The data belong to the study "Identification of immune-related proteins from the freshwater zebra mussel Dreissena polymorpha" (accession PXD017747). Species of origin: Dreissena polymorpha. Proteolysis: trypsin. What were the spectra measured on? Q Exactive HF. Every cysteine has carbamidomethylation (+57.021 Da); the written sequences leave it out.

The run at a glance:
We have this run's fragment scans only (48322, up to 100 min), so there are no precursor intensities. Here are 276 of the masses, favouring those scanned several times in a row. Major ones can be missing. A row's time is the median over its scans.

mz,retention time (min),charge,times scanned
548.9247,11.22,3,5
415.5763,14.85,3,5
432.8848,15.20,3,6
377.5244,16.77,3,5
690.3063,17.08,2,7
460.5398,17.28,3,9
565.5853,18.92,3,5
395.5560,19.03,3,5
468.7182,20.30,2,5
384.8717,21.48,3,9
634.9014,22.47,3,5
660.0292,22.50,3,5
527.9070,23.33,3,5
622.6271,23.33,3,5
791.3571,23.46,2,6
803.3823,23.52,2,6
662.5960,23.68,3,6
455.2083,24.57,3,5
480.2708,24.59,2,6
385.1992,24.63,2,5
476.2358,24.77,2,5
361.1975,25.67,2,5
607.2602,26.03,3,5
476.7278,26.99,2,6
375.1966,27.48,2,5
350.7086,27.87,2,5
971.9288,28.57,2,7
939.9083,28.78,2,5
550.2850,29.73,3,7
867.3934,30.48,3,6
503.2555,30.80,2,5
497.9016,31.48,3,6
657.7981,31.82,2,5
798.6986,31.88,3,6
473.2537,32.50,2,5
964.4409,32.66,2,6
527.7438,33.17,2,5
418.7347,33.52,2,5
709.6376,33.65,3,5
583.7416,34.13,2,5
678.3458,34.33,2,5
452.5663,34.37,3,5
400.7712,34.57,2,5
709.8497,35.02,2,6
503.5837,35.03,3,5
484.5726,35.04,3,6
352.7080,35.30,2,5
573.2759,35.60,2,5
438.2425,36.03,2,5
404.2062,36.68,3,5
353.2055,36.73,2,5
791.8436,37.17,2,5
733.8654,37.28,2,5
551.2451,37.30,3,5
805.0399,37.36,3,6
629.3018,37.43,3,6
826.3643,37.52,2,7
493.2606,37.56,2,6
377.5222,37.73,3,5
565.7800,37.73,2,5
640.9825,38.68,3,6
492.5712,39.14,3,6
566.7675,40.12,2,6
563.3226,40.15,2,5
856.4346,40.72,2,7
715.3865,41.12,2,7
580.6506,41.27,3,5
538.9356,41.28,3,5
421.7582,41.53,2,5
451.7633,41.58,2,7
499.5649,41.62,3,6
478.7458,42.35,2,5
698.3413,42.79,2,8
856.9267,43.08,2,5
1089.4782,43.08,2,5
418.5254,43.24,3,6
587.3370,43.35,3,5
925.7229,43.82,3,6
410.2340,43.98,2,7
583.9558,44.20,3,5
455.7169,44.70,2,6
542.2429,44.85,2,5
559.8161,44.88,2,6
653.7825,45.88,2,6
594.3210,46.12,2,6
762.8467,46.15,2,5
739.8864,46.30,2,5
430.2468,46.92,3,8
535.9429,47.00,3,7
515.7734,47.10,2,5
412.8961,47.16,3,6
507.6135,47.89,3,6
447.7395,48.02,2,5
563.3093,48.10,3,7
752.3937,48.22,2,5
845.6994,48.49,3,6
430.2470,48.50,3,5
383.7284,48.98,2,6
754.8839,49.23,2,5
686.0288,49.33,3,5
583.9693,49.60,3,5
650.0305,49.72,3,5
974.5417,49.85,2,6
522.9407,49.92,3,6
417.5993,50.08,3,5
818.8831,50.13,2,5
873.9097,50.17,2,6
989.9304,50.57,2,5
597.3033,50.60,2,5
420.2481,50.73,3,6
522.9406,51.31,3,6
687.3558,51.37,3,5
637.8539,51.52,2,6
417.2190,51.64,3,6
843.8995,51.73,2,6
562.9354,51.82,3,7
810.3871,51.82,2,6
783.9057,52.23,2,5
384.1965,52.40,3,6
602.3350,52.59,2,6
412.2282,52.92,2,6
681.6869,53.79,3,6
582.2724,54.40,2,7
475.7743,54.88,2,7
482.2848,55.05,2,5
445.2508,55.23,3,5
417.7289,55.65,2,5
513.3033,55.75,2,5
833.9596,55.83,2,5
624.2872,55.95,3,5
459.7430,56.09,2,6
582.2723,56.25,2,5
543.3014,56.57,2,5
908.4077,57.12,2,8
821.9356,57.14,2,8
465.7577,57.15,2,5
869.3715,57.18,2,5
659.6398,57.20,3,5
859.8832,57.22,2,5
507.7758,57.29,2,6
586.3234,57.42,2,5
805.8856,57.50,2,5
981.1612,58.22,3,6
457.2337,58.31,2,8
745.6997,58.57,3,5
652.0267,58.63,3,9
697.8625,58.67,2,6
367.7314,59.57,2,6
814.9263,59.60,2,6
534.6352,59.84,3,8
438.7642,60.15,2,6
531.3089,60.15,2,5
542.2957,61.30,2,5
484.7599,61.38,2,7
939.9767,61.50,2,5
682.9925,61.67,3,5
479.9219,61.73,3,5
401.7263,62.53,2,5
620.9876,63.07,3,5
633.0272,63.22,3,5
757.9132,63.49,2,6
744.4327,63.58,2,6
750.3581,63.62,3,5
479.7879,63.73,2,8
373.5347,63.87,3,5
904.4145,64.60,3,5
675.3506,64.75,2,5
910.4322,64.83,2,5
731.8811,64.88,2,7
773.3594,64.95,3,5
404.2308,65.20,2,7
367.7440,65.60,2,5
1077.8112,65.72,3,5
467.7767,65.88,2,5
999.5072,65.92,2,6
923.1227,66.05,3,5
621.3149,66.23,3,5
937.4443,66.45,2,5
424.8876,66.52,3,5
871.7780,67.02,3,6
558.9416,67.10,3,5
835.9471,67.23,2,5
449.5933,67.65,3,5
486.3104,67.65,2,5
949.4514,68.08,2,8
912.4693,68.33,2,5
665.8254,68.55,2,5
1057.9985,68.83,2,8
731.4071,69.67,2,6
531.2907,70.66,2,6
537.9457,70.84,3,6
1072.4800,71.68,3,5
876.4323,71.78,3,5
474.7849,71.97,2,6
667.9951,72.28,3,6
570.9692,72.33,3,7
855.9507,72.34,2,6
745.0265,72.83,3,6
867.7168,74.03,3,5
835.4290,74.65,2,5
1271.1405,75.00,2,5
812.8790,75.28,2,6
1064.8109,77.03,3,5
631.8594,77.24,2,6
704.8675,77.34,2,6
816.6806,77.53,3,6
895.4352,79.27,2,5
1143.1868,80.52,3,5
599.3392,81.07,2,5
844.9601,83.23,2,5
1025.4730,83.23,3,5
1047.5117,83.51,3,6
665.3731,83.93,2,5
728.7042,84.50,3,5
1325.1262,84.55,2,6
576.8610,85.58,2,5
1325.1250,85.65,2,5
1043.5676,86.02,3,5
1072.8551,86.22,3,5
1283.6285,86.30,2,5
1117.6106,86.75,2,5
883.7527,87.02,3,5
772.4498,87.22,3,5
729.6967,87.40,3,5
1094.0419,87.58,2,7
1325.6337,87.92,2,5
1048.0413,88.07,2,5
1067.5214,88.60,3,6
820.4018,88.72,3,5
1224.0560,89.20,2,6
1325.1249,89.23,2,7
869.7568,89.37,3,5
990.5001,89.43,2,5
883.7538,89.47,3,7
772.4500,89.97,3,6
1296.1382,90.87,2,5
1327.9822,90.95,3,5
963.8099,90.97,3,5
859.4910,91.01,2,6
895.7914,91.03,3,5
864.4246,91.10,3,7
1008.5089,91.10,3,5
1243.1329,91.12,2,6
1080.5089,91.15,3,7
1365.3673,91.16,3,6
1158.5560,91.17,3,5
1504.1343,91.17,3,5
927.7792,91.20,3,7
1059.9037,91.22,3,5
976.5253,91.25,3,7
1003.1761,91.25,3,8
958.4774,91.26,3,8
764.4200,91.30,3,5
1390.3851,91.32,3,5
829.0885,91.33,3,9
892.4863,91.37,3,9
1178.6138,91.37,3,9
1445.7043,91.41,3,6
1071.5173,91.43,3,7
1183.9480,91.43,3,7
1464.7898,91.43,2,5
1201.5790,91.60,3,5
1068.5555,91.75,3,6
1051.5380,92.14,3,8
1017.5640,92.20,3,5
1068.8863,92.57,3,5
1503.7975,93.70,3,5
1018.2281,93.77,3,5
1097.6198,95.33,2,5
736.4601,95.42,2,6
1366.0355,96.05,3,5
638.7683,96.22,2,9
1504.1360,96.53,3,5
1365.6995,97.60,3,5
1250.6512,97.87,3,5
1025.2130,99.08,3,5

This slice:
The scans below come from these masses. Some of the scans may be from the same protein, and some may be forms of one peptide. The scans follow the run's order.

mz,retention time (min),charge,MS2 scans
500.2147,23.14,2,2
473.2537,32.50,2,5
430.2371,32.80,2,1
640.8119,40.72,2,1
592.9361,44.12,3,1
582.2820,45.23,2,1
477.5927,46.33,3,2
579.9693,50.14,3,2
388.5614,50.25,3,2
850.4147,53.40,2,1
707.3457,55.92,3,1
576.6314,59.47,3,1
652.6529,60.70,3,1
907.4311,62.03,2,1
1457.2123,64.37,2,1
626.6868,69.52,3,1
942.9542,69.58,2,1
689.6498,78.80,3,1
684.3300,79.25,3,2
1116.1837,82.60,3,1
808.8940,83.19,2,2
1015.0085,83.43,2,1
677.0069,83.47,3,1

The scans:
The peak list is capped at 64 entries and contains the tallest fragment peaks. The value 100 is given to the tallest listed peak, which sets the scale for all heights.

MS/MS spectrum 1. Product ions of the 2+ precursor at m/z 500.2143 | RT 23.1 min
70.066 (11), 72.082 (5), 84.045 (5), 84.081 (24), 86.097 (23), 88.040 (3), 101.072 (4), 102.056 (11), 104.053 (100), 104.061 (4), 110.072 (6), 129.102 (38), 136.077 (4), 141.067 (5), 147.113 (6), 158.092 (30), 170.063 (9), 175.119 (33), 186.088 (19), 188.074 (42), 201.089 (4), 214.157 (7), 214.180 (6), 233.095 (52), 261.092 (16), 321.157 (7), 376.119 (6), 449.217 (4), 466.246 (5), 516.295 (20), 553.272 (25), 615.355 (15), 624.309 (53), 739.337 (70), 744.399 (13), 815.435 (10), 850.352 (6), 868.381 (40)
Fragment matches: y1+ +R (175.12), y3+ +QY (466.25), y4+ +S (553.27), y5+ +A (624.31), y6+ +D (739.34), y7+ +E (868.38), b2+ +ME (261.09), b3+ +D (376.12), y1-NH3+ (158.09), y2-NH3+ (321.16), y3-NH3+ (449.22), a2+ (233.10), E-H2O immonium (84.05), D immonium (88.04), Q immonium (101.07), E immonium (102.06), M immonium (104.05), Y immonium (136.08)
Possible sequences:
- MEDASQYR [very high, 99%]

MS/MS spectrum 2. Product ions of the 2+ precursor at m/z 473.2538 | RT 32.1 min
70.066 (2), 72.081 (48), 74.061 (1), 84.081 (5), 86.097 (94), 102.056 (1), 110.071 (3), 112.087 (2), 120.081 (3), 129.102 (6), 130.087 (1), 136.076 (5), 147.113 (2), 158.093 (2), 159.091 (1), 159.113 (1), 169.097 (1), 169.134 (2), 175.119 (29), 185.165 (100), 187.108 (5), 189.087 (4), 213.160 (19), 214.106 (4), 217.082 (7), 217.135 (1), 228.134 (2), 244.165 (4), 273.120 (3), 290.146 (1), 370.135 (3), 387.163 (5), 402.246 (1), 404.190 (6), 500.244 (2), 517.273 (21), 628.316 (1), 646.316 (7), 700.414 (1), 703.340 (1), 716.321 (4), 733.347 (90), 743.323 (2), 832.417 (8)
Fragment matches: y1+ +R (175.12), y2+ +D (290.15), y3+ +N (404.19), y4+ +L (517.27), y5+ +E (646.32), y6+ +S (733.35), y7+ +V (832.42), b2+ +LV (213.16), y1-NH3+ (158.09), y2-NH3+ (273.12), y3-NH3+ (387.16), y4-NH3+ (500.24), y6-NH3+ (716.32), a2+ (185.17), VS-CO internal (159.11), VS-H2O internal (169.10), VS internal (187.11), SE-CO internal (189.09), SE internal (217.08), LN internal (228.13), V immonium (72.08), L/I immonium (86.10), E immonium (102.06), R-NH3 immonium (112.09)
Possible sequences:
- LVSELNDR [very high, 99%]

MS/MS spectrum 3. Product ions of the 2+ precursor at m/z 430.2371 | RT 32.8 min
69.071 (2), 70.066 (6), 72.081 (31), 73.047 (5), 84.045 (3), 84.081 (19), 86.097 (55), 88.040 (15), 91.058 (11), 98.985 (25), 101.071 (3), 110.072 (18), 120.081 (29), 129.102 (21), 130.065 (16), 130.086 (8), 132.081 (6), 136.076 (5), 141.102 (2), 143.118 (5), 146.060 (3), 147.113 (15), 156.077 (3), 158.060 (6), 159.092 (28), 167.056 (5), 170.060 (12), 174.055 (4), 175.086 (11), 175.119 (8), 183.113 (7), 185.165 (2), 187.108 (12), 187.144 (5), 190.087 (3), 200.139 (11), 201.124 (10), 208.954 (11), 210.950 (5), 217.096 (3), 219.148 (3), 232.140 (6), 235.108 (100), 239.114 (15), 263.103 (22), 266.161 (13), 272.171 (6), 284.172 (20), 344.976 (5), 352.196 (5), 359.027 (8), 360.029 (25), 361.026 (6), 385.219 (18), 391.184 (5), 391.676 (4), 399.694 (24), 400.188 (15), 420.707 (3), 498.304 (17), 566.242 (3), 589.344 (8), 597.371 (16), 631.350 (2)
Fragment matches: y1+ +K (147.11), y2+ +H (284.17), y3+ +T (385.22), y4+ +I (498.30), y5+ +V (597.37), b2+ +DF (263.10), y1-H2O+ (129.10), y1-NH3+ (130.09), y2-H2O+ (266.16), a1+ (88.04), a2+ (235.11), TH internal (239.11), ITH internal (352.20), V immonium (72.08), K-NH3 immonium (84.08), L/I immonium (86.10), H immonium (110.07), F immonium (120.08)
Possible sequences:
- DFVITHK [very high, 99%]

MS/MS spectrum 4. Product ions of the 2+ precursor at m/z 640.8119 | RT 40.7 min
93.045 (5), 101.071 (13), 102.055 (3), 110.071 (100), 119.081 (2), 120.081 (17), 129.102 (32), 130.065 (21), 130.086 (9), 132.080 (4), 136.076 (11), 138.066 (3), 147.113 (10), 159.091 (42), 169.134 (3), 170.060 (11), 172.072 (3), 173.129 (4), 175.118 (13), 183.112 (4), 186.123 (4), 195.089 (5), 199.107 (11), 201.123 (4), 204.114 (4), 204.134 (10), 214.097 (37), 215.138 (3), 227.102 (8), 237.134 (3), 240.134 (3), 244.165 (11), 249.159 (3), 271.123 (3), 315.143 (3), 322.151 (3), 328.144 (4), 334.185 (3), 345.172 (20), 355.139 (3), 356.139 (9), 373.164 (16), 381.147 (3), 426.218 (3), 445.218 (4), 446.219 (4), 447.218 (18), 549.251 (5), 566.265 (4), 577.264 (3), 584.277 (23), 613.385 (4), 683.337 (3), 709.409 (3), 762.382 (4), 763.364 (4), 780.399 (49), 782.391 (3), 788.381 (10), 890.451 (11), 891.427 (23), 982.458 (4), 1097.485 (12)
Fragment matches: y1+ +K (147.11), y2+ +G (204.13), y5+ +GGE (447.22), y6+ +H (584.28), y7+ +V (683.34), y8+ +P (780.40), b2+ +WW (373.16), b7+ (891.43), b7++ (446.22), y1-H2O+ (129.10), y1-NH3+ (130.09), y2-H2O+ (186.12), y6-H2O+ (566.27), y8-H2O+ (762.38), y8-NH3+ (763.36), y9-H2O+ (890.45), a2+ (345.17), HG internal (195.09), VH internal (237.13), WQ internal (315.14), PVH internal (334.19), Q immonium (101.07), E immonium (102.06), H immonium (110.07), W immonium (159.09)
Possible sequences:
- WWQPVHGGEGK [very high, 99%]

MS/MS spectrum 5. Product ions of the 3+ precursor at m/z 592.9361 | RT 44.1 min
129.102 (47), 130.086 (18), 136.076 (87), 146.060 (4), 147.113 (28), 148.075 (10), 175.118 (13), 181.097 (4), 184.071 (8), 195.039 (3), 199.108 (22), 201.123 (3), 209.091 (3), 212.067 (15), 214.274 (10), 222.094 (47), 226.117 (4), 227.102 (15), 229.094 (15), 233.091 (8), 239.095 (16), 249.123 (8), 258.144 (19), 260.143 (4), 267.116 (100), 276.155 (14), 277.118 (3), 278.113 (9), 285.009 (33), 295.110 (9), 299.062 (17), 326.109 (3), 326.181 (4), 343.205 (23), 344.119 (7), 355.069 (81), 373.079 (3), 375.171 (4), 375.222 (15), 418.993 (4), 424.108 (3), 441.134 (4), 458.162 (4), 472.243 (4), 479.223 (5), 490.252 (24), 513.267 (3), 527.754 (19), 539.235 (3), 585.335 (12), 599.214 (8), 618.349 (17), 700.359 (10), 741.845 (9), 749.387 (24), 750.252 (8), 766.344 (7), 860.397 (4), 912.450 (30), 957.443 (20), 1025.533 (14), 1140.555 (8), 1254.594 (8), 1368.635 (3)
Fragment matches: y1+ +K (147.11), y2+ +E (276.16), y3+ +V (375.22), y4+ +D (490.25), y5+ +K (618.35), y6+ +M (749.39), y7+ +Y (912.45), y8+ +L (1025.53), y8++ (513.27), y9+ +D (1140.56), y10+ +N (1254.59), y11+ +N (1368.64), y12++ +N (741.85), b2+ +MY (295.11), y1-H2O+ (129.10), y1-NH3+ (130.09), y2-H2O+ (258.14), y4-H2O+ (472.24), a2+ (267.12), NN internal (229.09), MK internal (260.14), YN internal (278.11), NND internal (344.12), MKD internal (375.17), NNND internal (458.16), Y immonium (136.08)
Possible sequences:
- MYNNNDLYMKDVEK [very high, 99%]

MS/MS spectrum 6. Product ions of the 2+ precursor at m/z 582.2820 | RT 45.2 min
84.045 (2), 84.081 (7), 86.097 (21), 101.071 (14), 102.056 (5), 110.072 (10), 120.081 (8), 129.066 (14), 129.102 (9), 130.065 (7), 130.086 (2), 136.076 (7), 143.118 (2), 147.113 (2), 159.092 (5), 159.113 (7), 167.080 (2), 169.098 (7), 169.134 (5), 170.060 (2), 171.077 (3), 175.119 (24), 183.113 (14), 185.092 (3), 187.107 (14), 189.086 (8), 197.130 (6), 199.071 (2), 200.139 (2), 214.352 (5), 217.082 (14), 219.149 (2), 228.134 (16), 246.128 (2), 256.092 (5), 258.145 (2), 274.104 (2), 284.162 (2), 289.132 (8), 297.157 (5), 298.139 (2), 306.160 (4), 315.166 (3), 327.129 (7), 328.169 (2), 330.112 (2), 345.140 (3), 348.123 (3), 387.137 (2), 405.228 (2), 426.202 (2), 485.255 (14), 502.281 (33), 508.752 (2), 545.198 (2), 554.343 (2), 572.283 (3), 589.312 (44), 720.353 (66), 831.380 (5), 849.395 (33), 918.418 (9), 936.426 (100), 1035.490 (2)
Fragment matches: y1+ +R (175.12), y2+ +M (306.16), y3+ +V (405.23), y4+ +P (502.28), y5+ +S (589.31), y6+ +M (720.35), y7+ +E (849.40), y8+ +S (936.43), y9+ +V (1035.49), b2+ +GA (129.07), b3+ +V (228.13), b4+ +S (315.17), y2-NH3+ (289.13), y4-NH3+ (485.26), y5-NH3+ (572.28), y7-H2O+ (831.38), y8-H2O+ (918.42), b4-H2O+ (297.16), b5-H2O+ (426.20), a2+ (101.07), a3+ (200.14), VS-CO internal (159.11), SP-H2O internal (167.08), VS-H2O internal (169.10), PV-CO internal (169.13), SP internal (185.09), VS internal (187.11), SE-CO internal (189.09), PV internal (197.13), SE-H2O internal (199.07), SE internal (217.08), AVS internal (258.15), SPV internal (284.16), PVM internal (328.17), SEM-H2O internal (330.11), SEM internal (348.12), E-H2O immonium (84.05), E immonium (102.06)
Possible sequences:
- GAVSEMSPVMR [very high, 99%]

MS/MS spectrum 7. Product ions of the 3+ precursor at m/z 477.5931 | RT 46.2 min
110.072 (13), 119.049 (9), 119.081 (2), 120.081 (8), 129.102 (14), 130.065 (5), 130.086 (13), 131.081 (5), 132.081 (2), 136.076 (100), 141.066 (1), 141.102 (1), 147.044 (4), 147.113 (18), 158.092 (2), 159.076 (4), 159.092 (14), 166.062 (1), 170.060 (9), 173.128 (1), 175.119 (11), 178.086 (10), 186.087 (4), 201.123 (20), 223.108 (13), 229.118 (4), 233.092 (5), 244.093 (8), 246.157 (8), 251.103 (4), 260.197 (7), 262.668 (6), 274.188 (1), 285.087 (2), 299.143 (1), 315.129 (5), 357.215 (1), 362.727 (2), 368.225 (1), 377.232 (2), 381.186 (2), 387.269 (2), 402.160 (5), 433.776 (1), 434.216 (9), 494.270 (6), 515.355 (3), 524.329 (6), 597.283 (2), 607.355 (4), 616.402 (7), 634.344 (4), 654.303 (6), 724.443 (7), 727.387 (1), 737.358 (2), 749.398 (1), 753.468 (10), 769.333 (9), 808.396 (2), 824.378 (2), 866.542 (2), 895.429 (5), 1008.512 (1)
Fragment matches: y1+ +K (147.11), y2+ +L (260.20), y5+ +AAL (515.36), y6+ +T (616.40), y7+ +H (753.47), y7++ (377.23), y8+ +I (866.54), y8++ (433.78), y12++ (634.34), b2+ +YS (251.10), y1-H2O+ (129.10), y1-NH3+ (130.09), y7-H2O++ (368.23), b2-H2O+ (233.09), a2+ (223.11), SA-CO internal (131.08), SA-H2O internal (141.07), AN-CO internal (158.09), SA internal (159.08), AN internal (186.09), NE internal (244.09), ANE internal (315.13), TAAL internal (357.22), HTAA internal (381.19), SANE internal (402.16), H immonium (110.07), Y immonium (136.08)
Possible sequences:
- YSANEIHTAALLK [very high, 99%]

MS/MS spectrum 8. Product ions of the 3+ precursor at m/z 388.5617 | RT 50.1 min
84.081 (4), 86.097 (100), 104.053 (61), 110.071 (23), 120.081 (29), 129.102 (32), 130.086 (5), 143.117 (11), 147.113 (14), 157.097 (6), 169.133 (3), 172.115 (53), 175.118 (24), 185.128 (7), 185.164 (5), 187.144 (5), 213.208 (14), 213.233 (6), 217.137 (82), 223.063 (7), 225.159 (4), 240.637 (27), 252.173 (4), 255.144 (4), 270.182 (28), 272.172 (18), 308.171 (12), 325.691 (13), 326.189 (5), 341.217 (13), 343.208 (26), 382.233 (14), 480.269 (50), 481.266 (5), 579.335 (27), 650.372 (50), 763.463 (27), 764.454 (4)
Fragment matches: y1+ +R (175.12), y2+ +P (272.17), y3+ +A (343.21), y4+ +H (480.27), y4++ (240.64), y5+ +V (579.34), y6+ +A (650.37), y6++ (325.69), y7+ +I (763.46), y7++ (382.23), y2-NH3+ (255.14), y3-NH3+ (326.19), a2+ (217.14), GV-CO internal (129.10), GV internal (157.10), IA internal (185.13), LGV internal (270.18), AVH internal (308.17), GVIA internal (341.22), L/I immonium (86.10), M immonium (104.05), H immonium (110.07)
Possible sequences:
- MLGVIAVHAPR [very high, 99%]

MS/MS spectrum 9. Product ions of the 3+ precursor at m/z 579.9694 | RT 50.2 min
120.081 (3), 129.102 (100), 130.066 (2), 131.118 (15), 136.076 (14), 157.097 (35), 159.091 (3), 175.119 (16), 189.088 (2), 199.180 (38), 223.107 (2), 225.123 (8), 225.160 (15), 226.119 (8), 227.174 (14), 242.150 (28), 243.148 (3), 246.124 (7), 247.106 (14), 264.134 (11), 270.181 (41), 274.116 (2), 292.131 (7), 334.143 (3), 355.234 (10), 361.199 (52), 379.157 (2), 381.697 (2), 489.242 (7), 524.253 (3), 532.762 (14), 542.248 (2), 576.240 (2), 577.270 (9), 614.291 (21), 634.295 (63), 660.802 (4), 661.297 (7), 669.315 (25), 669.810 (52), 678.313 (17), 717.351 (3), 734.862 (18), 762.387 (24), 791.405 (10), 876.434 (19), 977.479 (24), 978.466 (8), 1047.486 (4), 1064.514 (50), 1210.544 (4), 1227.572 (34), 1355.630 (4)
Fragment matches: y1+ +R (175.12), y2+ +W (361.20), y4+ +SE (577.27), y5+ +G (634.30), y6+ +K (762.39), y6++ (381.70), y7+ +N (876.43), y8+ +T (977.48), y8++ (489.24), y9+ +S (1064.51), y9++ (532.76), y10+ +Y (1227.57), y10++ (614.29), y11+ +Q (1355.63), y11++ (678.31), y12++ +L (734.86), y13++ +L (791.41), b2+ +GV (157.10), b3+ +L (270.18), y9-NH3+ (1047.49), y9-NH3++ (524.25), y10-NH3+ (1210.54), y11-H2O++ (669.32), y11-NH3++ (669.81), a2+ (129.10), ST internal (189.09), LL-CO internal (199.18), LL internal (227.17), LQ internal (242.15), QY-CO internal (264.13), QY internal (292.13), LLQ internal (355.23), Y immonium (136.08), W immonium (159.09)
Possible sequences:
- GVLLQYSTNKGSEWR [very high, 99%]

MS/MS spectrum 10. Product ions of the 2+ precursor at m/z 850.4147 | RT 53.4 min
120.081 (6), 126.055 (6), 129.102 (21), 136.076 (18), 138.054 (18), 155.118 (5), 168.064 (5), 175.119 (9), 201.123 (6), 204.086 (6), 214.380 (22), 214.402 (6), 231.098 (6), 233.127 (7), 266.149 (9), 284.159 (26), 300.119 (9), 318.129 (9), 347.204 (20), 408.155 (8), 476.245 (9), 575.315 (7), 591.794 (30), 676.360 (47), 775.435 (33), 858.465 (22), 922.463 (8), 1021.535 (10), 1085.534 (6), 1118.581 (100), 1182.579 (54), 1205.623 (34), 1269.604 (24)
Fragment matches: y1+ +R (175.12), y3+ +TA (347.20), y4+ +E (476.25), y5+ +V (575.32), y6+ +T (676.36), y7+ +V (775.44), y8+ +M(+15.99) (922.46), y9+ +Y (1085.53), y10+ +P (1182.58), y10++ (591.79), y11+ +S (1269.60), b2+ +LS (201.12), y8-CH4SO+ (858.47), y9-CH4SO+ (1021.54), y10-CH4SO+ (1118.58), b3-H2O+ (284.16), TE internal (231.10), STE-H2O internal (300.12), STE internal (318.13), PYM(+15.99) internal (408.16), Y immonium (136.08)
Possible sequences:
- LSTESPYM(+15.99)VTVETAR [very high, 99%]

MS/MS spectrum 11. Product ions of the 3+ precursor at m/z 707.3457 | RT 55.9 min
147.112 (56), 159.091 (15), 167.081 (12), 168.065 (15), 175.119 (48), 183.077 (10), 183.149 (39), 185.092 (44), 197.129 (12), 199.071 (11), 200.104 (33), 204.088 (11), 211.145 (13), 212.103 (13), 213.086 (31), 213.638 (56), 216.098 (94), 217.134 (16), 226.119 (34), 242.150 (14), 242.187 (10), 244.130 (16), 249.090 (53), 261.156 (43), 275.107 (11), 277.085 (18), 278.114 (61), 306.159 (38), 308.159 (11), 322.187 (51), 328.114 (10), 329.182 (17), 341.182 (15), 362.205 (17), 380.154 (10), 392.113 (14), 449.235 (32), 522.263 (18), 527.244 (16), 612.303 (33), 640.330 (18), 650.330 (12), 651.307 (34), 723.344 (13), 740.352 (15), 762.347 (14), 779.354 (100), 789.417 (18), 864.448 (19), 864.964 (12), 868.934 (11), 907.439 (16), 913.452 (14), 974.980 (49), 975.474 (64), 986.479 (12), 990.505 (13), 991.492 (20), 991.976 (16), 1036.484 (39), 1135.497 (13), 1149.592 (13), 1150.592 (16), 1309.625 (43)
Fragment matches: y1+ +K (147.11), y2+ +N (261.16), y3+ +T (362.21), y4+ +S (449.24), y5+ +Y (612.30), y6+ +Q (740.35), y15++ (864.45), y17++ +ED (986.48), b2+ +M(+15.99)E (277.09), b3+ +D (392.11), y2-NH3+ (244.13), y6-NH3+ (723.34), y16-NH3++ (913.45), b2-CH4SO+ (213.09), b3-CH4SO+ (328.11), b10-H2O+ (1135.50), a2+ (249.09)
Possible sequences:
- M(+15.99)EDASQYRGVLLQYSTNK with an M+1 precursor [very high, 99%]

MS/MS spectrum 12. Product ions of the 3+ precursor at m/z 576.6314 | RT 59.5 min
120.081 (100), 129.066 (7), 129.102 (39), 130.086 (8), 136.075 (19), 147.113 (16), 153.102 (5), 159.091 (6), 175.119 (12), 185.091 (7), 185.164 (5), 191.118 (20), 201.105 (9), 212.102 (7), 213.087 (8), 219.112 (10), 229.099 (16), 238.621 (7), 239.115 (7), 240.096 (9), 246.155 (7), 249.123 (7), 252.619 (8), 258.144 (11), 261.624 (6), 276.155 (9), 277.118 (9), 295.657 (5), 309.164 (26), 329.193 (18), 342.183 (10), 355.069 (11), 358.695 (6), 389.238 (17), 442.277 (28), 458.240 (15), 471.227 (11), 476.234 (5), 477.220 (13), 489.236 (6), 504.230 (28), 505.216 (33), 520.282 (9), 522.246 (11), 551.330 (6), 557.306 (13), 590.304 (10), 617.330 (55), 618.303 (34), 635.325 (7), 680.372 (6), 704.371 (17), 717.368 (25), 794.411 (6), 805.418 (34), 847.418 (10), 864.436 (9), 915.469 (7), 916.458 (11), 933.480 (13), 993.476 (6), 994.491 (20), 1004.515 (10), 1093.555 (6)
Fragment matches: y1+ +K (147.11), y2+ +E (276.16), y3+ +L (389.24), y4+ +M (520.28), y5+ +P (617.33), y5++ (309.16), y7+ +ET (847.42), y8+ +F (994.49), y9+ +V (1093.56), b4+ (522.25), b4++ (261.62), b5+ +L (635.33), y1-H2O+ (129.10), y1-NH3+ (130.09), y2-H2O+ (258.14), y8-NH3++ (489.24), b2-H2O+ (239.12), b2-NH3+ (240.10), b4-H2O+ (504.23), b4-NH3+ (505.22), b4-H2O++ (252.62), b5-NH3+ (618.30), b6-NH3+ (717.37), b6-H2O++ (358.70), b7-NH3+ (864.44), b8-NH3+ (993.48), PM-CO internal (201.11), PM internal (229.10), FE-CO internal (249.12), FE internal (277.12), PML internal (342.18), PMLE internal (471.23), F immonium (120.08)
Possible sequences:
- QQQHLVFETPMLEK [very high, 99%]
Further peaks fit a co-eluting peptide: FAQTFDIGPR, 2+, precursor 576.30. Ions: y1+ (175.12), b2+ (219.11), y3+ (329.19), y4+ (442.28), y5+ (557.31), y6+ (704.37), y7+ (805.42), y8+ (933.48), y9+ (1004.52)

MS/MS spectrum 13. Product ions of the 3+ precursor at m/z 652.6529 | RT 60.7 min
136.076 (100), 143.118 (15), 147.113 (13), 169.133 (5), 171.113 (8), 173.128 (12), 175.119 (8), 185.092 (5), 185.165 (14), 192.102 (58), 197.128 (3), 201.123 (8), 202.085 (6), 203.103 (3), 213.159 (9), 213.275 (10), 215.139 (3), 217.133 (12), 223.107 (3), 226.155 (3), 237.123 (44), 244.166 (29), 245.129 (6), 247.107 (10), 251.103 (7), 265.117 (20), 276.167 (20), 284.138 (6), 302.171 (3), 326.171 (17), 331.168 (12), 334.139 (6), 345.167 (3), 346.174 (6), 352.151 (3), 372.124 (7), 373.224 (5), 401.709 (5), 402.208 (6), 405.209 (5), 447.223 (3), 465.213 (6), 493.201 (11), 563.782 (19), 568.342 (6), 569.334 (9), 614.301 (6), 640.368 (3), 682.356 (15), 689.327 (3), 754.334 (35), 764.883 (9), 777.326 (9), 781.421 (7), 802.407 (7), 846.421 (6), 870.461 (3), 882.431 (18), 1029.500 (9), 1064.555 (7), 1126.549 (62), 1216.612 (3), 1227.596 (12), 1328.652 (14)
Fragment matches: y1+ +R (175.12), y2+ +T (276.17), y3+ +E (405.21), y6+ +GYE (754.33), y7+ +K (882.43), y8+ +F (1029.50), y9+ +P (1126.55), y9++ (563.78), y10+ +T (1227.60), y10++ (614.30), y11+ +T (1328.65), y13++ +SI (764.88), y14++ +Y (846.42), b2+ +YT (265.12), b2-H2O+ (247.11), a2+ (237.12), SI-CO internal (173.13), TT-H2O internal (185.09), IT-H2O internal (197.13), SI internal (201.12), TT internal (203.10), IT internal (215.14), PF-CO internal (217.13), YS-CO internal (223.11), PF internal (245.13), YS internal (251.10), SIT internal (302.17), TYS-H2O internal (334.14), TPF internal (346.17), TYS internal (352.15), PFK internal (373.22), TTPF internal (447.22), Y immonium (136.08)
Possible sequences:
- YTYSITTPFKGYEETR [very high, 99%]

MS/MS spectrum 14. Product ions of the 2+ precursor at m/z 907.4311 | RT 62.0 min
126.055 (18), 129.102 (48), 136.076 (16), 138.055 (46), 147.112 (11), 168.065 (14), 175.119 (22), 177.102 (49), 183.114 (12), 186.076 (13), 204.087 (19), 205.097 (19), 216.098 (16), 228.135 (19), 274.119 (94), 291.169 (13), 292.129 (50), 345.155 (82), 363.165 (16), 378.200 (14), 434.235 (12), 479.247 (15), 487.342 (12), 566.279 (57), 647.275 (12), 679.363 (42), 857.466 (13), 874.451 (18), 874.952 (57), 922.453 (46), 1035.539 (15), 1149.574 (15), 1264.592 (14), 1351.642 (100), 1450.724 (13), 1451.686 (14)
Fragment matches: y1+ +K (147.11), y3+ +GS (291.17), y4+ +S (378.20), y5+ +T (479.25), y6+ +S (566.28), y7+ +L (679.36), y9+ +NE (922.45), y10+ +L (1035.54), y11+ +N (1149.57), y12+ +D (1264.59), y13+ +S (1351.64), y14+ +V (1450.72), b2+ +GF (205.10), b3+ +S (292.13), b4+ +A (363.17), y1-H2O+ (129.10), b3-H2O+ (274.12), b4-H2O+ (345.16), a2+ (177.10), NL internal (228.14)
Possible sequences:
- GFSAVSDNLNELSTSGSK with an M+1 precursor [very high, 99%]

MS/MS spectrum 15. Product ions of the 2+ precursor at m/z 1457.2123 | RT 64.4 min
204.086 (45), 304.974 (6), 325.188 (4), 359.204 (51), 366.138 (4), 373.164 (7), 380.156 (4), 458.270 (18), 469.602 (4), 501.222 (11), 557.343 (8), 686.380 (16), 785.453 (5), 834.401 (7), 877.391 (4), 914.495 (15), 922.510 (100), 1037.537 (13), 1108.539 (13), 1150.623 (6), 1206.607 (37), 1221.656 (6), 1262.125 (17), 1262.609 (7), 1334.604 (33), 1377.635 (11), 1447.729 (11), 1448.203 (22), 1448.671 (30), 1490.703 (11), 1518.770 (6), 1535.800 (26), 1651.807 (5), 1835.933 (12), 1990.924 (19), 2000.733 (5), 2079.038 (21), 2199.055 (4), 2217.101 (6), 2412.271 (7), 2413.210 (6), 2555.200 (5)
Fragment matches: y3+ +PSR (359.20), y4+ +V (458.27), y5+ +V (557.34), y6+ +E (686.38), y7+ +V (785.45), y8+ +H (922.51), y9+ +D (1037.54), y10+ +L (1150.62), y11+ +A (1221.66), y13+ +QW (1535.80), y16+ +GKD (1835.93), y19+ +GGE (2079.04), y20++ +H (1108.54), y22++ +PV (1206.61), b2+ +WW (373.16), b3+ +Q (501.22), b6+ +PVH (834.40), b11+ (1262.61), b12+ +D (1377.64), b17+ (1990.92), y13-NH3+ (1518.77), y20-NH3+ (2199.06), y23-NH3++ (1262.13), p-H2O++ (1447.73), p-NH3++ (1448.20), QPV internal (325.19)
Possible sequences:
- WWQPVHGGEGKDQWALDHVEVVPSR with an M+1 precursor [very high, 99%]

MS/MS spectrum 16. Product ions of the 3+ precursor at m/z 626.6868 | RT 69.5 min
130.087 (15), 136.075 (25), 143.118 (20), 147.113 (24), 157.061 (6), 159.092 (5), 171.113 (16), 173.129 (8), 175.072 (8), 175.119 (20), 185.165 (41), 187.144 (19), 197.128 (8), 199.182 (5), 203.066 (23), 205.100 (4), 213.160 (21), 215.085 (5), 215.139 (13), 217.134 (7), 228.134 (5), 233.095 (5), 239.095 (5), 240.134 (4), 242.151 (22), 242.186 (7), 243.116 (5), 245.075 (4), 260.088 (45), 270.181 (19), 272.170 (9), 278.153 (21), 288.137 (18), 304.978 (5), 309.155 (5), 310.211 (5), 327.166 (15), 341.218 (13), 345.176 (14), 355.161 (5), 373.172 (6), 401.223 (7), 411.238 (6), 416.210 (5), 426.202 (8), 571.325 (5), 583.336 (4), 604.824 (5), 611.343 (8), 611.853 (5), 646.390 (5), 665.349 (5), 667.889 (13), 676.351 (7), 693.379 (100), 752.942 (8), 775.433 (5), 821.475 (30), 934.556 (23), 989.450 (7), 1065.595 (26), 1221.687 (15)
Fragment matches: y1+ +R (175.12), y6+ (693.38), y7+ +K (821.48), y7++ (411.24), y8+ +I (934.56), y9+ +M (1065.60), y11+ +GV (1221.69), y11++ (611.34), y12++ +L (667.89), y14++ +AV (752.94), b2+ +SD (203.07), b3+ +G (260.09), b4+ +L (373.17), y3-NH3++ (205.10), y6-NH3+ (676.35), b4-H2O+ (355.16), b5-H2O+ (426.20), a2+ (175.07), a4+ (345.18), GL-CO internal (143.12), GL internal (171.11), VL-CO internal (185.17), VL internal (213.16), LN internal (228.13), GLA internal (242.15), IK internal (242.19), VLG internal (270.18), GVM internal (288.14), GLAV internal (341.22), LGVM internal (401.22)
Possible sequences:
- SDGLAVLGVMIKPGLNHR with an M+1 precursor [very high, 99%]

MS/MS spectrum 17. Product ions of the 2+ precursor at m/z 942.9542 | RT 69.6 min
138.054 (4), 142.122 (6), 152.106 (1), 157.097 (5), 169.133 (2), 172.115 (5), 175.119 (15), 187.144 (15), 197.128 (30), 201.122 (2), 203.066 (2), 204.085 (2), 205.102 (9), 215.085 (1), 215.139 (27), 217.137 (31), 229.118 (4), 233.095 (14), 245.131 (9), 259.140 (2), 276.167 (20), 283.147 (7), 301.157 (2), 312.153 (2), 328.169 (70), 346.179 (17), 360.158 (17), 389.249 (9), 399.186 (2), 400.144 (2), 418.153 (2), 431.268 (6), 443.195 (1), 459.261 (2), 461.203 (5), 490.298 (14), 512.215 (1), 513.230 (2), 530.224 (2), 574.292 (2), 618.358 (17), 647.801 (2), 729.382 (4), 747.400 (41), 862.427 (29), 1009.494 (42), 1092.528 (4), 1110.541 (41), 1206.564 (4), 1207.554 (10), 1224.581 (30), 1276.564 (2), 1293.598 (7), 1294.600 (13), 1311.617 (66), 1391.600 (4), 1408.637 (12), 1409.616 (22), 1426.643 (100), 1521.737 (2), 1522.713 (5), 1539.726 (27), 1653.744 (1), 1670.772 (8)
Fragment matches: y1+ +R (175.12), y2+ +T (276.17), y3+ +I (389.25), y4+ +T (490.30), y5+ +Q (618.36), y6+ +E (747.40), y7+ +D (862.43), y8+ +F (1009.49), y9+ +T (1110.54), y10+ +N (1224.58), y11+ +S (1311.62), y12+ +D (1426.64), y13+ +I (1539.73), y14+ +M (1670.77), b2+ +LT (215.14), b3+ +M (346.18), b4+ +I (459.26), b5+ +D (574.29), y2-NH3+ (259.14), y6-H2O+ (729.38), y9-H2O+ (1092.53), y10-H2O+ (1206.56), y10-NH3+ (1207.55), y11-H2O+ (1293.60), y11-NH3+ (1294.60), y11-NH3++ (647.80), y12-H2O+ (1408.64), y12-NH3+ (1409.62), y13-NH3+ (1522.71), y14-NH3+ (1653.74), b2-H2O+ (197.13), b3-H2O+ (328.17), a2+ (187.14), a4+ (431.27), ID-CO internal (201.12), DS internal (203.07), TM-CO internal (205.10), TM-H2O internal (215.09), MI-CO internal (217.14), ID internal (229.12), TM internal (233.10), MI internal (245.13), MID internal (360.16), TMID internal (461.20)
Possible sequences:
- LTMIDSNTFDEQTITR [very high, 99%]

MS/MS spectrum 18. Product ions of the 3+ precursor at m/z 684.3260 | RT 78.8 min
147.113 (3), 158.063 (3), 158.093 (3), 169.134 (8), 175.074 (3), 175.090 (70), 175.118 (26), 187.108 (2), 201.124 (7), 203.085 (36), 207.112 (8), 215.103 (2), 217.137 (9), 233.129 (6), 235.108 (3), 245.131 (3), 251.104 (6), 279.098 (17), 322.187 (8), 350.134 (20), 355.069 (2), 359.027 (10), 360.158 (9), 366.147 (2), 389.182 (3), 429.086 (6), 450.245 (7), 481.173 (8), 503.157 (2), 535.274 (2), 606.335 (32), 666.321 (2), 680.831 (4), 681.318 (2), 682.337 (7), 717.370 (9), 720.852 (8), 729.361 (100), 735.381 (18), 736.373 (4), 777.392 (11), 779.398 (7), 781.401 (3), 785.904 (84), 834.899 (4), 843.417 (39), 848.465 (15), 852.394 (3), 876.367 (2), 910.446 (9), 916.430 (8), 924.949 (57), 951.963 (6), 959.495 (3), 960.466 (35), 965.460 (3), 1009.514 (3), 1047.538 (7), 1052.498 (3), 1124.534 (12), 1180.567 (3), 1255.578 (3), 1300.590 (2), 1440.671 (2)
Fragment matches: no assignments
Possible sequences: no peptide assigned

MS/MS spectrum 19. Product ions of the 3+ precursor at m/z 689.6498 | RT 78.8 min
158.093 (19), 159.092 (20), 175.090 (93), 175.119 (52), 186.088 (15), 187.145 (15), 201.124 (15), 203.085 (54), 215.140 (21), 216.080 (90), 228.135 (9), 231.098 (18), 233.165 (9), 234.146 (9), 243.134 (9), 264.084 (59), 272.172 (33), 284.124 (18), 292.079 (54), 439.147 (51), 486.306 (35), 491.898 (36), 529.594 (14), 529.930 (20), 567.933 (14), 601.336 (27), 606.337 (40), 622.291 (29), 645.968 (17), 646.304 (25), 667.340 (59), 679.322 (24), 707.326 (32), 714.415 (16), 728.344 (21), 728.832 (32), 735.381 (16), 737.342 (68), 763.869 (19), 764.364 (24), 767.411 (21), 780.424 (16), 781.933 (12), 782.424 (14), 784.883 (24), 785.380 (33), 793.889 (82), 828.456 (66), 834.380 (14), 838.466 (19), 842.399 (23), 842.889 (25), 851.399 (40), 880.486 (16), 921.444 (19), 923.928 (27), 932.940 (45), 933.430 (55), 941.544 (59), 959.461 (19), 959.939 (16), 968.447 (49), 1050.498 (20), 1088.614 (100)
Fragment matches: y1+ +R (175.12), y5+ (606.34), y12++ (737.34), y13++ +L (793.89), y14++ +D (851.40), y14+++ (567.93), y15++ +Y (932.94), y15+++ (622.29), y16++ +A (968.45), y16+++ (645.97), b2+ +MA (203.09), y1-NH3+ (158.09), y12-H2O++ (728.34), y12-NH3++ (728.83), y13-H2O++ (784.88), y13-NH3++ (785.38), y14-H2O++ (842.40), y14-NH3++ (842.89), y15-H2O++ (923.93), y16-NH3++ (959.94), a2+ (175.09), y16+++ isotope (646.30)
Possible sequences:
- MAYDLPYQAQLEGVQFR with a calcium ion in place of two protons (+37.947 Da) (unlocalised) [low, 40%]

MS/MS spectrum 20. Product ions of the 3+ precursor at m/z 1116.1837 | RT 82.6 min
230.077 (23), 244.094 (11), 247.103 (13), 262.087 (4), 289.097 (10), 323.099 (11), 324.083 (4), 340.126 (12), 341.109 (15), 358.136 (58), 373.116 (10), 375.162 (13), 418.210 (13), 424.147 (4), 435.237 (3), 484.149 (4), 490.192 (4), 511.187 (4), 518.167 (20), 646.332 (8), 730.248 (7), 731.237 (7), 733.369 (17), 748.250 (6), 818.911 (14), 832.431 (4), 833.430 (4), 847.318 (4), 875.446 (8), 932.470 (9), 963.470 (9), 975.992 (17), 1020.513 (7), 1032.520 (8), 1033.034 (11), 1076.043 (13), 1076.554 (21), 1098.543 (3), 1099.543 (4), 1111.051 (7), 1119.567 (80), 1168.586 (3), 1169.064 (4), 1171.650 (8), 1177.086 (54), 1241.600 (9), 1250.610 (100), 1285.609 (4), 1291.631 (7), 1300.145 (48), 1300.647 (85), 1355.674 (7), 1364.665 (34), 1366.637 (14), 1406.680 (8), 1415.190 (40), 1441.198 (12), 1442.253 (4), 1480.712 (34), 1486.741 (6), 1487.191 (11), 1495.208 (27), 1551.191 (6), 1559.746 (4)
Fragment matches: y3+ +PYR (435.24), y5+ +PN (646.33), y6+ +S (733.37), y7+ +V (832.43), y8+ +M (963.47), y9+ +L (1076.55), y12+ +PCF (1480.71), y13++ +R (818.91), y14++ +L (875.45), y15++ +N (932.47), y16++ +S (975.99), y17++ +L (1032.52), y18++ +S (1076.04), y19++ +S (1119.57), y20++ +D (1177.09), y21++ +F (1250.61), y22++ +V (1300.15), y23++ +E (1364.67), y24++ +T (1415.19), y25++ +C (1495.21), b2+ +ND (230.08), b3+ +Q (358.14), b4+ +C (518.17), b6+ +TE (748.25), b7+ +V (847.32), y3-NH3+ (418.21), y11-NH3+ (1366.64), y19-NH3++ (1111.05), y21-H2O++ (1241.60), y22-NH3++ (1291.63), y23-H2O++ (1355.67), y24-NH3++ (1406.68), b3-H2O+ (340.13), b3-NH3+ (341.11), b6-H2O+ (730.25), b6-NH3+ (731.24), DQ internal (244.09), CT internal (262.09), QC internal (289.10), y7+ isotope (833.43), y22++ isotope (1300.65)
Possible sequences:
- NDQCTEVFDSSLSNLRPCFLMVSPNPYR [very high, 99%]

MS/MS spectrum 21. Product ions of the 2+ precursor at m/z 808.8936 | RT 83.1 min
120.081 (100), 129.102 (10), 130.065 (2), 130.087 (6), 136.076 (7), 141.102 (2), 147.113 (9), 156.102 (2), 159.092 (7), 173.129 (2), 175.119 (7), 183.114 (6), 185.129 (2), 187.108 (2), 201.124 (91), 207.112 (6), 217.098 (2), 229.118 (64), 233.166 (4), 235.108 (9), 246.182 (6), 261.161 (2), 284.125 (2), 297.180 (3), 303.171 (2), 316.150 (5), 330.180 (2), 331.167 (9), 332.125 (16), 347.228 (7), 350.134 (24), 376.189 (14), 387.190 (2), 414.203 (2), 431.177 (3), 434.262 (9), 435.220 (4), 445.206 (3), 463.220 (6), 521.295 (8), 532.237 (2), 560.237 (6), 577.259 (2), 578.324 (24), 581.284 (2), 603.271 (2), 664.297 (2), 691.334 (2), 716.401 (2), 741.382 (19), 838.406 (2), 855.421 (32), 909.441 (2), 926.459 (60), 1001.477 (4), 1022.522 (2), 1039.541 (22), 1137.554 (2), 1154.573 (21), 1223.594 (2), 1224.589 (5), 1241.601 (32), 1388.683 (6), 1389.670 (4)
Fragment matches: y1+ +K (147.11), y2+ +V (246.18), y3+ +T (347.23), y4+ +S (434.26), y5+ +S (521.30), y7+ +YG (741.38), y8+ +N (855.42), y9+ +A (926.46), y10+ +I (1039.54), y11+ +D (1154.57), y12+ +S (1241.60), y13+ +F (1388.68), b2+ +DL (229.12), b3+ +F (376.19), b4+ +S (463.22), b6+ +DI (691.33), y1-H2O+ (129.10), y1-NH3+ (130.09), y8-NH3+ (838.41), y9-NH3+ (909.44), y10-NH3+ (1022.52), y11-NH3+ (1137.55), y12-H2O+ (1223.59), y12-NH3+ (1224.59), b4-H2O+ (445.21), b5-H2O+ (560.24), a2+ (201.12), IA internal (185.13), FS-CO internal (207.11), FS-H2O internal (217.10), LF-CO internal (233.17), FS internal (235.11), LF internal (261.16), SDI internal (316.15), FSD-H2O internal (332.13), FSD internal (350.13), SDIA internal (387.19), F immonium (120.08), Y immonium (136.08)
Possible sequences:
- DLFSDIANYGSSTVK [very high, 99%]

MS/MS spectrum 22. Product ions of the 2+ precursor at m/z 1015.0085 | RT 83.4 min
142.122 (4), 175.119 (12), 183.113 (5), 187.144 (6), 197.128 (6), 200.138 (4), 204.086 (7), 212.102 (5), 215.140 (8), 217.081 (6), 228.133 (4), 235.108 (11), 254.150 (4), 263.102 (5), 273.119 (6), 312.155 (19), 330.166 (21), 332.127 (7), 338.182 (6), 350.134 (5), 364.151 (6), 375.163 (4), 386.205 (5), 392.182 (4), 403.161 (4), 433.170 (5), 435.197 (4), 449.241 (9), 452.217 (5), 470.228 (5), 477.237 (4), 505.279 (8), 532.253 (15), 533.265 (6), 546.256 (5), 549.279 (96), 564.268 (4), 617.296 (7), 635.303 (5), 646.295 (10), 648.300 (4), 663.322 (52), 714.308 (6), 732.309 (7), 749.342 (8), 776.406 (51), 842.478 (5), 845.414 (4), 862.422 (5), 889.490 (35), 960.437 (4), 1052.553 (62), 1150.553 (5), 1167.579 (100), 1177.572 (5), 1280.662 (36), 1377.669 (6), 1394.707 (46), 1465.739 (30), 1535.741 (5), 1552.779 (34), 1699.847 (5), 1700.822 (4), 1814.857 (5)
Fragment matches: y1+ +R (175.12), y2+ +Y (338.18), y4+ +PN (549.28), y5+ +N (663.32), y6+ +L (776.41), y7+ +I (889.49), y8+ +Y (1052.55), y9+ +D (1167.58), y10+ +I (1280.66), y11+ +N (1394.71), y12+ +A (1465.74), y13+ +S (1552.78), y14+ +F (1699.85), y15+ +D (1814.86), b2+ +LT (215.14), b3+ +D (330.17), b4+ +F (477.24), b5+ +S (564.27), b6+ +A (635.30), b7+ +N (749.34), b8+ +I (862.42), y3-NH3+ (435.20), y4-NH3+ (532.25), y5-NH3+ (646.30), y9-NH3+ (1150.55), y11-NH3+ (1377.67), y13-NH3+ (1535.74), b2-H2O+ (197.13), b3-H2O+ (312.16), b5-H2O+ (546.26), b6-H2O+ (617.30), b9-NH3+ (960.44), a2+ (187.14), a4+ (449.24), NI-CO internal (200.14), NP internal (212.10), TD internal (217.08), NI internal (228.13), FS internal (235.11), DF internal (263.10), SAN internal (273.12), DFS internal (350.13), TDF internal (364.15), PNY internal (375.16), SANI internal (386.21), IDY internal (392.18)
Possible sequences:
- LTDFSANIDYILNPNYR [very high, 99%]

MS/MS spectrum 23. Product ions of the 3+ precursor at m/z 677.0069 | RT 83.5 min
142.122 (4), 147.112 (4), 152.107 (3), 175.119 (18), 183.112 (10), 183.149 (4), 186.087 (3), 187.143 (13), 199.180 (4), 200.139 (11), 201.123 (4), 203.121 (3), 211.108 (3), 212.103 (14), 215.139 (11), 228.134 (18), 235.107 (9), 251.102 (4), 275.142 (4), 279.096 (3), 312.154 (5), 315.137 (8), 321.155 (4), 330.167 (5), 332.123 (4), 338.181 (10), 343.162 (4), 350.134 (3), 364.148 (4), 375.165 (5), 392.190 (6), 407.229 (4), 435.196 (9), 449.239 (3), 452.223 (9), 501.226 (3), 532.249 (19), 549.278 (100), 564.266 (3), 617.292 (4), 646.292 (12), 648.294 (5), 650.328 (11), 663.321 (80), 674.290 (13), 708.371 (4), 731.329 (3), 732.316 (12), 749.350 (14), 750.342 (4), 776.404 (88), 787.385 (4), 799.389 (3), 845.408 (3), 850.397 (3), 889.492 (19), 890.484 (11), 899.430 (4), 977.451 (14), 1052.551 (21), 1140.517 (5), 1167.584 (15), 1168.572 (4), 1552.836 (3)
The same neutral mass as scan 22, in a different charge state and at about the same time. Recurring here: scan 22's y1+, y2+, y4+, y5+, y6+, y7+, y8+ and y9+.
Fragment matches: y1+ +R (175.12), y2+ +Y (338.18), y3+ +N (452.22), y4+ +P (549.28), y4++ (275.14), y5+ +N (663.32), y6+ +L (776.40), y7+ +I (889.49), y8+ +Y (1052.55), y9+ +D (1167.58), b2+ +LT (215.14), b3+ +D (330.17), b5+ +FS (564.27), b7+ +AN (749.35), b9+ +ID (977.45), b10+ +Y (1140.52), y2-NH3+ (321.16), y3-NH3+ (435.20), y4-NH3+ (532.25), y5-NH3+ (646.29), y15-NH3++ (899.43), b3-H2O+ (312.15), b6-H2O+ (617.29), b7-H2O+ (731.33), b7-NH3+ (732.32), b8-NH3+ (845.41), a2+ (187.14), AN internal (186.09), NI-CO internal (200.14), NP internal (212.10), NI internal (228.13), FS internal (235.11), DY-CO internal (251.10), DY internal (279.10), DFS-H2O internal (332.12), NID internal (343.16), DFS internal (350.13), TDF internal (364.15), PNY internal (375.17)
Possible sequences:
- LTDFSANIDYILNPNYR [very high, 99%]

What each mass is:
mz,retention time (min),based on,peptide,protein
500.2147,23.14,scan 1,MEDASQYR,Reelin (A0A9D4FR46)
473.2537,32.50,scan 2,LVSELNDR,VWFD domain-containing protein (A0A9D4H8U5)
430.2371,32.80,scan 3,DFVITHK,VWFD domain-containing protein (A0A9D4H8U5)
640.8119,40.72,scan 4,WWQPVHGGEGK,Reelin (A0A9D4FR46)
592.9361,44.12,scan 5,MYNNNDLYMKDVEK,VWFD domain-containing protein (A0A9D4H8U5)
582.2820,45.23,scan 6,GAVSEMSPVMR,VWFD domain-containing protein (A0A9D4H8U5)
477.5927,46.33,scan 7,YSANEIHTAALLK,VWFD domain-containing protein (A0A9D4H8U5)
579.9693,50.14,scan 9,GVLLQYSTNKGSEWR,Reelin (A0A9D4FR46)
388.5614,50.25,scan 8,MLGVIAVHAPR,VWFD domain-containing protein (A0A9D4H8U5)
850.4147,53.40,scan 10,LSTESPYM(+15.99)VTVETAR,VWFD domain-containing protein (A0A9D4H8U5)
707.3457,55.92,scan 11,M(+15.99)EDASQYRGVLLQYSTNK with an M+1 precursor,Reelin (A0A9D4FR46)
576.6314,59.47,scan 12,QQQHLVFETPMLEK,VWFD domain-containing protein (A0A9D4H8U5)
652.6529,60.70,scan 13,YTYSITTPFKGYEETR,VWFD domain-containing protein (A0A9D4H8U5)
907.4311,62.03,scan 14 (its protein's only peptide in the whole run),GFSAVSDNLNELSTSGSK with an M+1 precursor,Carbonic anhydrase (A0A9D4QQH7) (rests on one peptide)
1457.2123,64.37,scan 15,WWQPVHGGEGKDQWALDHVEVVPSR with an M+1 precursor,Reelin (A0A9D4FR46)
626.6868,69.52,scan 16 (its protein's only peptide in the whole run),SDGLAVLGVMIKPGLNHR with an M+1 precursor,Carbonic anhydrase (A0A9D4QQH7) (rests on one peptide)
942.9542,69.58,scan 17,LTMIDSNTFDEQTITR,VWFD domain-containing protein (A0A9D4H8U5)
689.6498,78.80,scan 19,MAYDLPYQAQLEGVQFR + a calcium ion in place of two protons (+37.947 Da) (site open) (only a guess),"Reelin (A0A9D4FR46), if the peptide is right"
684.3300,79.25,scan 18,unknown,-
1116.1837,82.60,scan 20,NDQCTEVFDSSLSNLRPCFLMVSPNPYR,VWFD domain-containing protein (A0A9D4H8U5)
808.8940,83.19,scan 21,DLFSDIANYGSSTVK,VWFD domain-containing protein (A0A9D4H8U5)
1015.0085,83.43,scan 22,LTDFSANIDYILNPNYR,VWFD domain-containing protein (A0A9D4H8U5)
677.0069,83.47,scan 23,LTDFSANIDYILNPNYR,VWFD domain-containing protein (A0A9D4H8U5)

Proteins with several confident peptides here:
- Scans 1, 4, 9, 11 and 15: 5 peptides of Reelin (DPMN_131701, A0A9D4FR46). These scans cover residues 2177-2199 and 2232-2256 of its 2271 residues. Scan 19 may belong here too.
- Scans 2, 3, 5, 6, 7, 8, 10, 12, 13, 17, 20, 21, 22 and 23: 13 peptides of VWFD domain-containing protein (DPMN_105036, A0A9D4H8U5). These scans cover residues 64-76, 94-110, 222-251, 273-288, 414-420, 537-547, 847-861, 923-930, 941-966, 1019-1032 and 1541-1568 of its 1910 residues.
- Scans 14 and 16: 2 peptides of Carbonic anhydrase (DPMN_112029, A0A9D4QQH7). These scans cover residues 165-182 and 424-441 of its 1064 residues.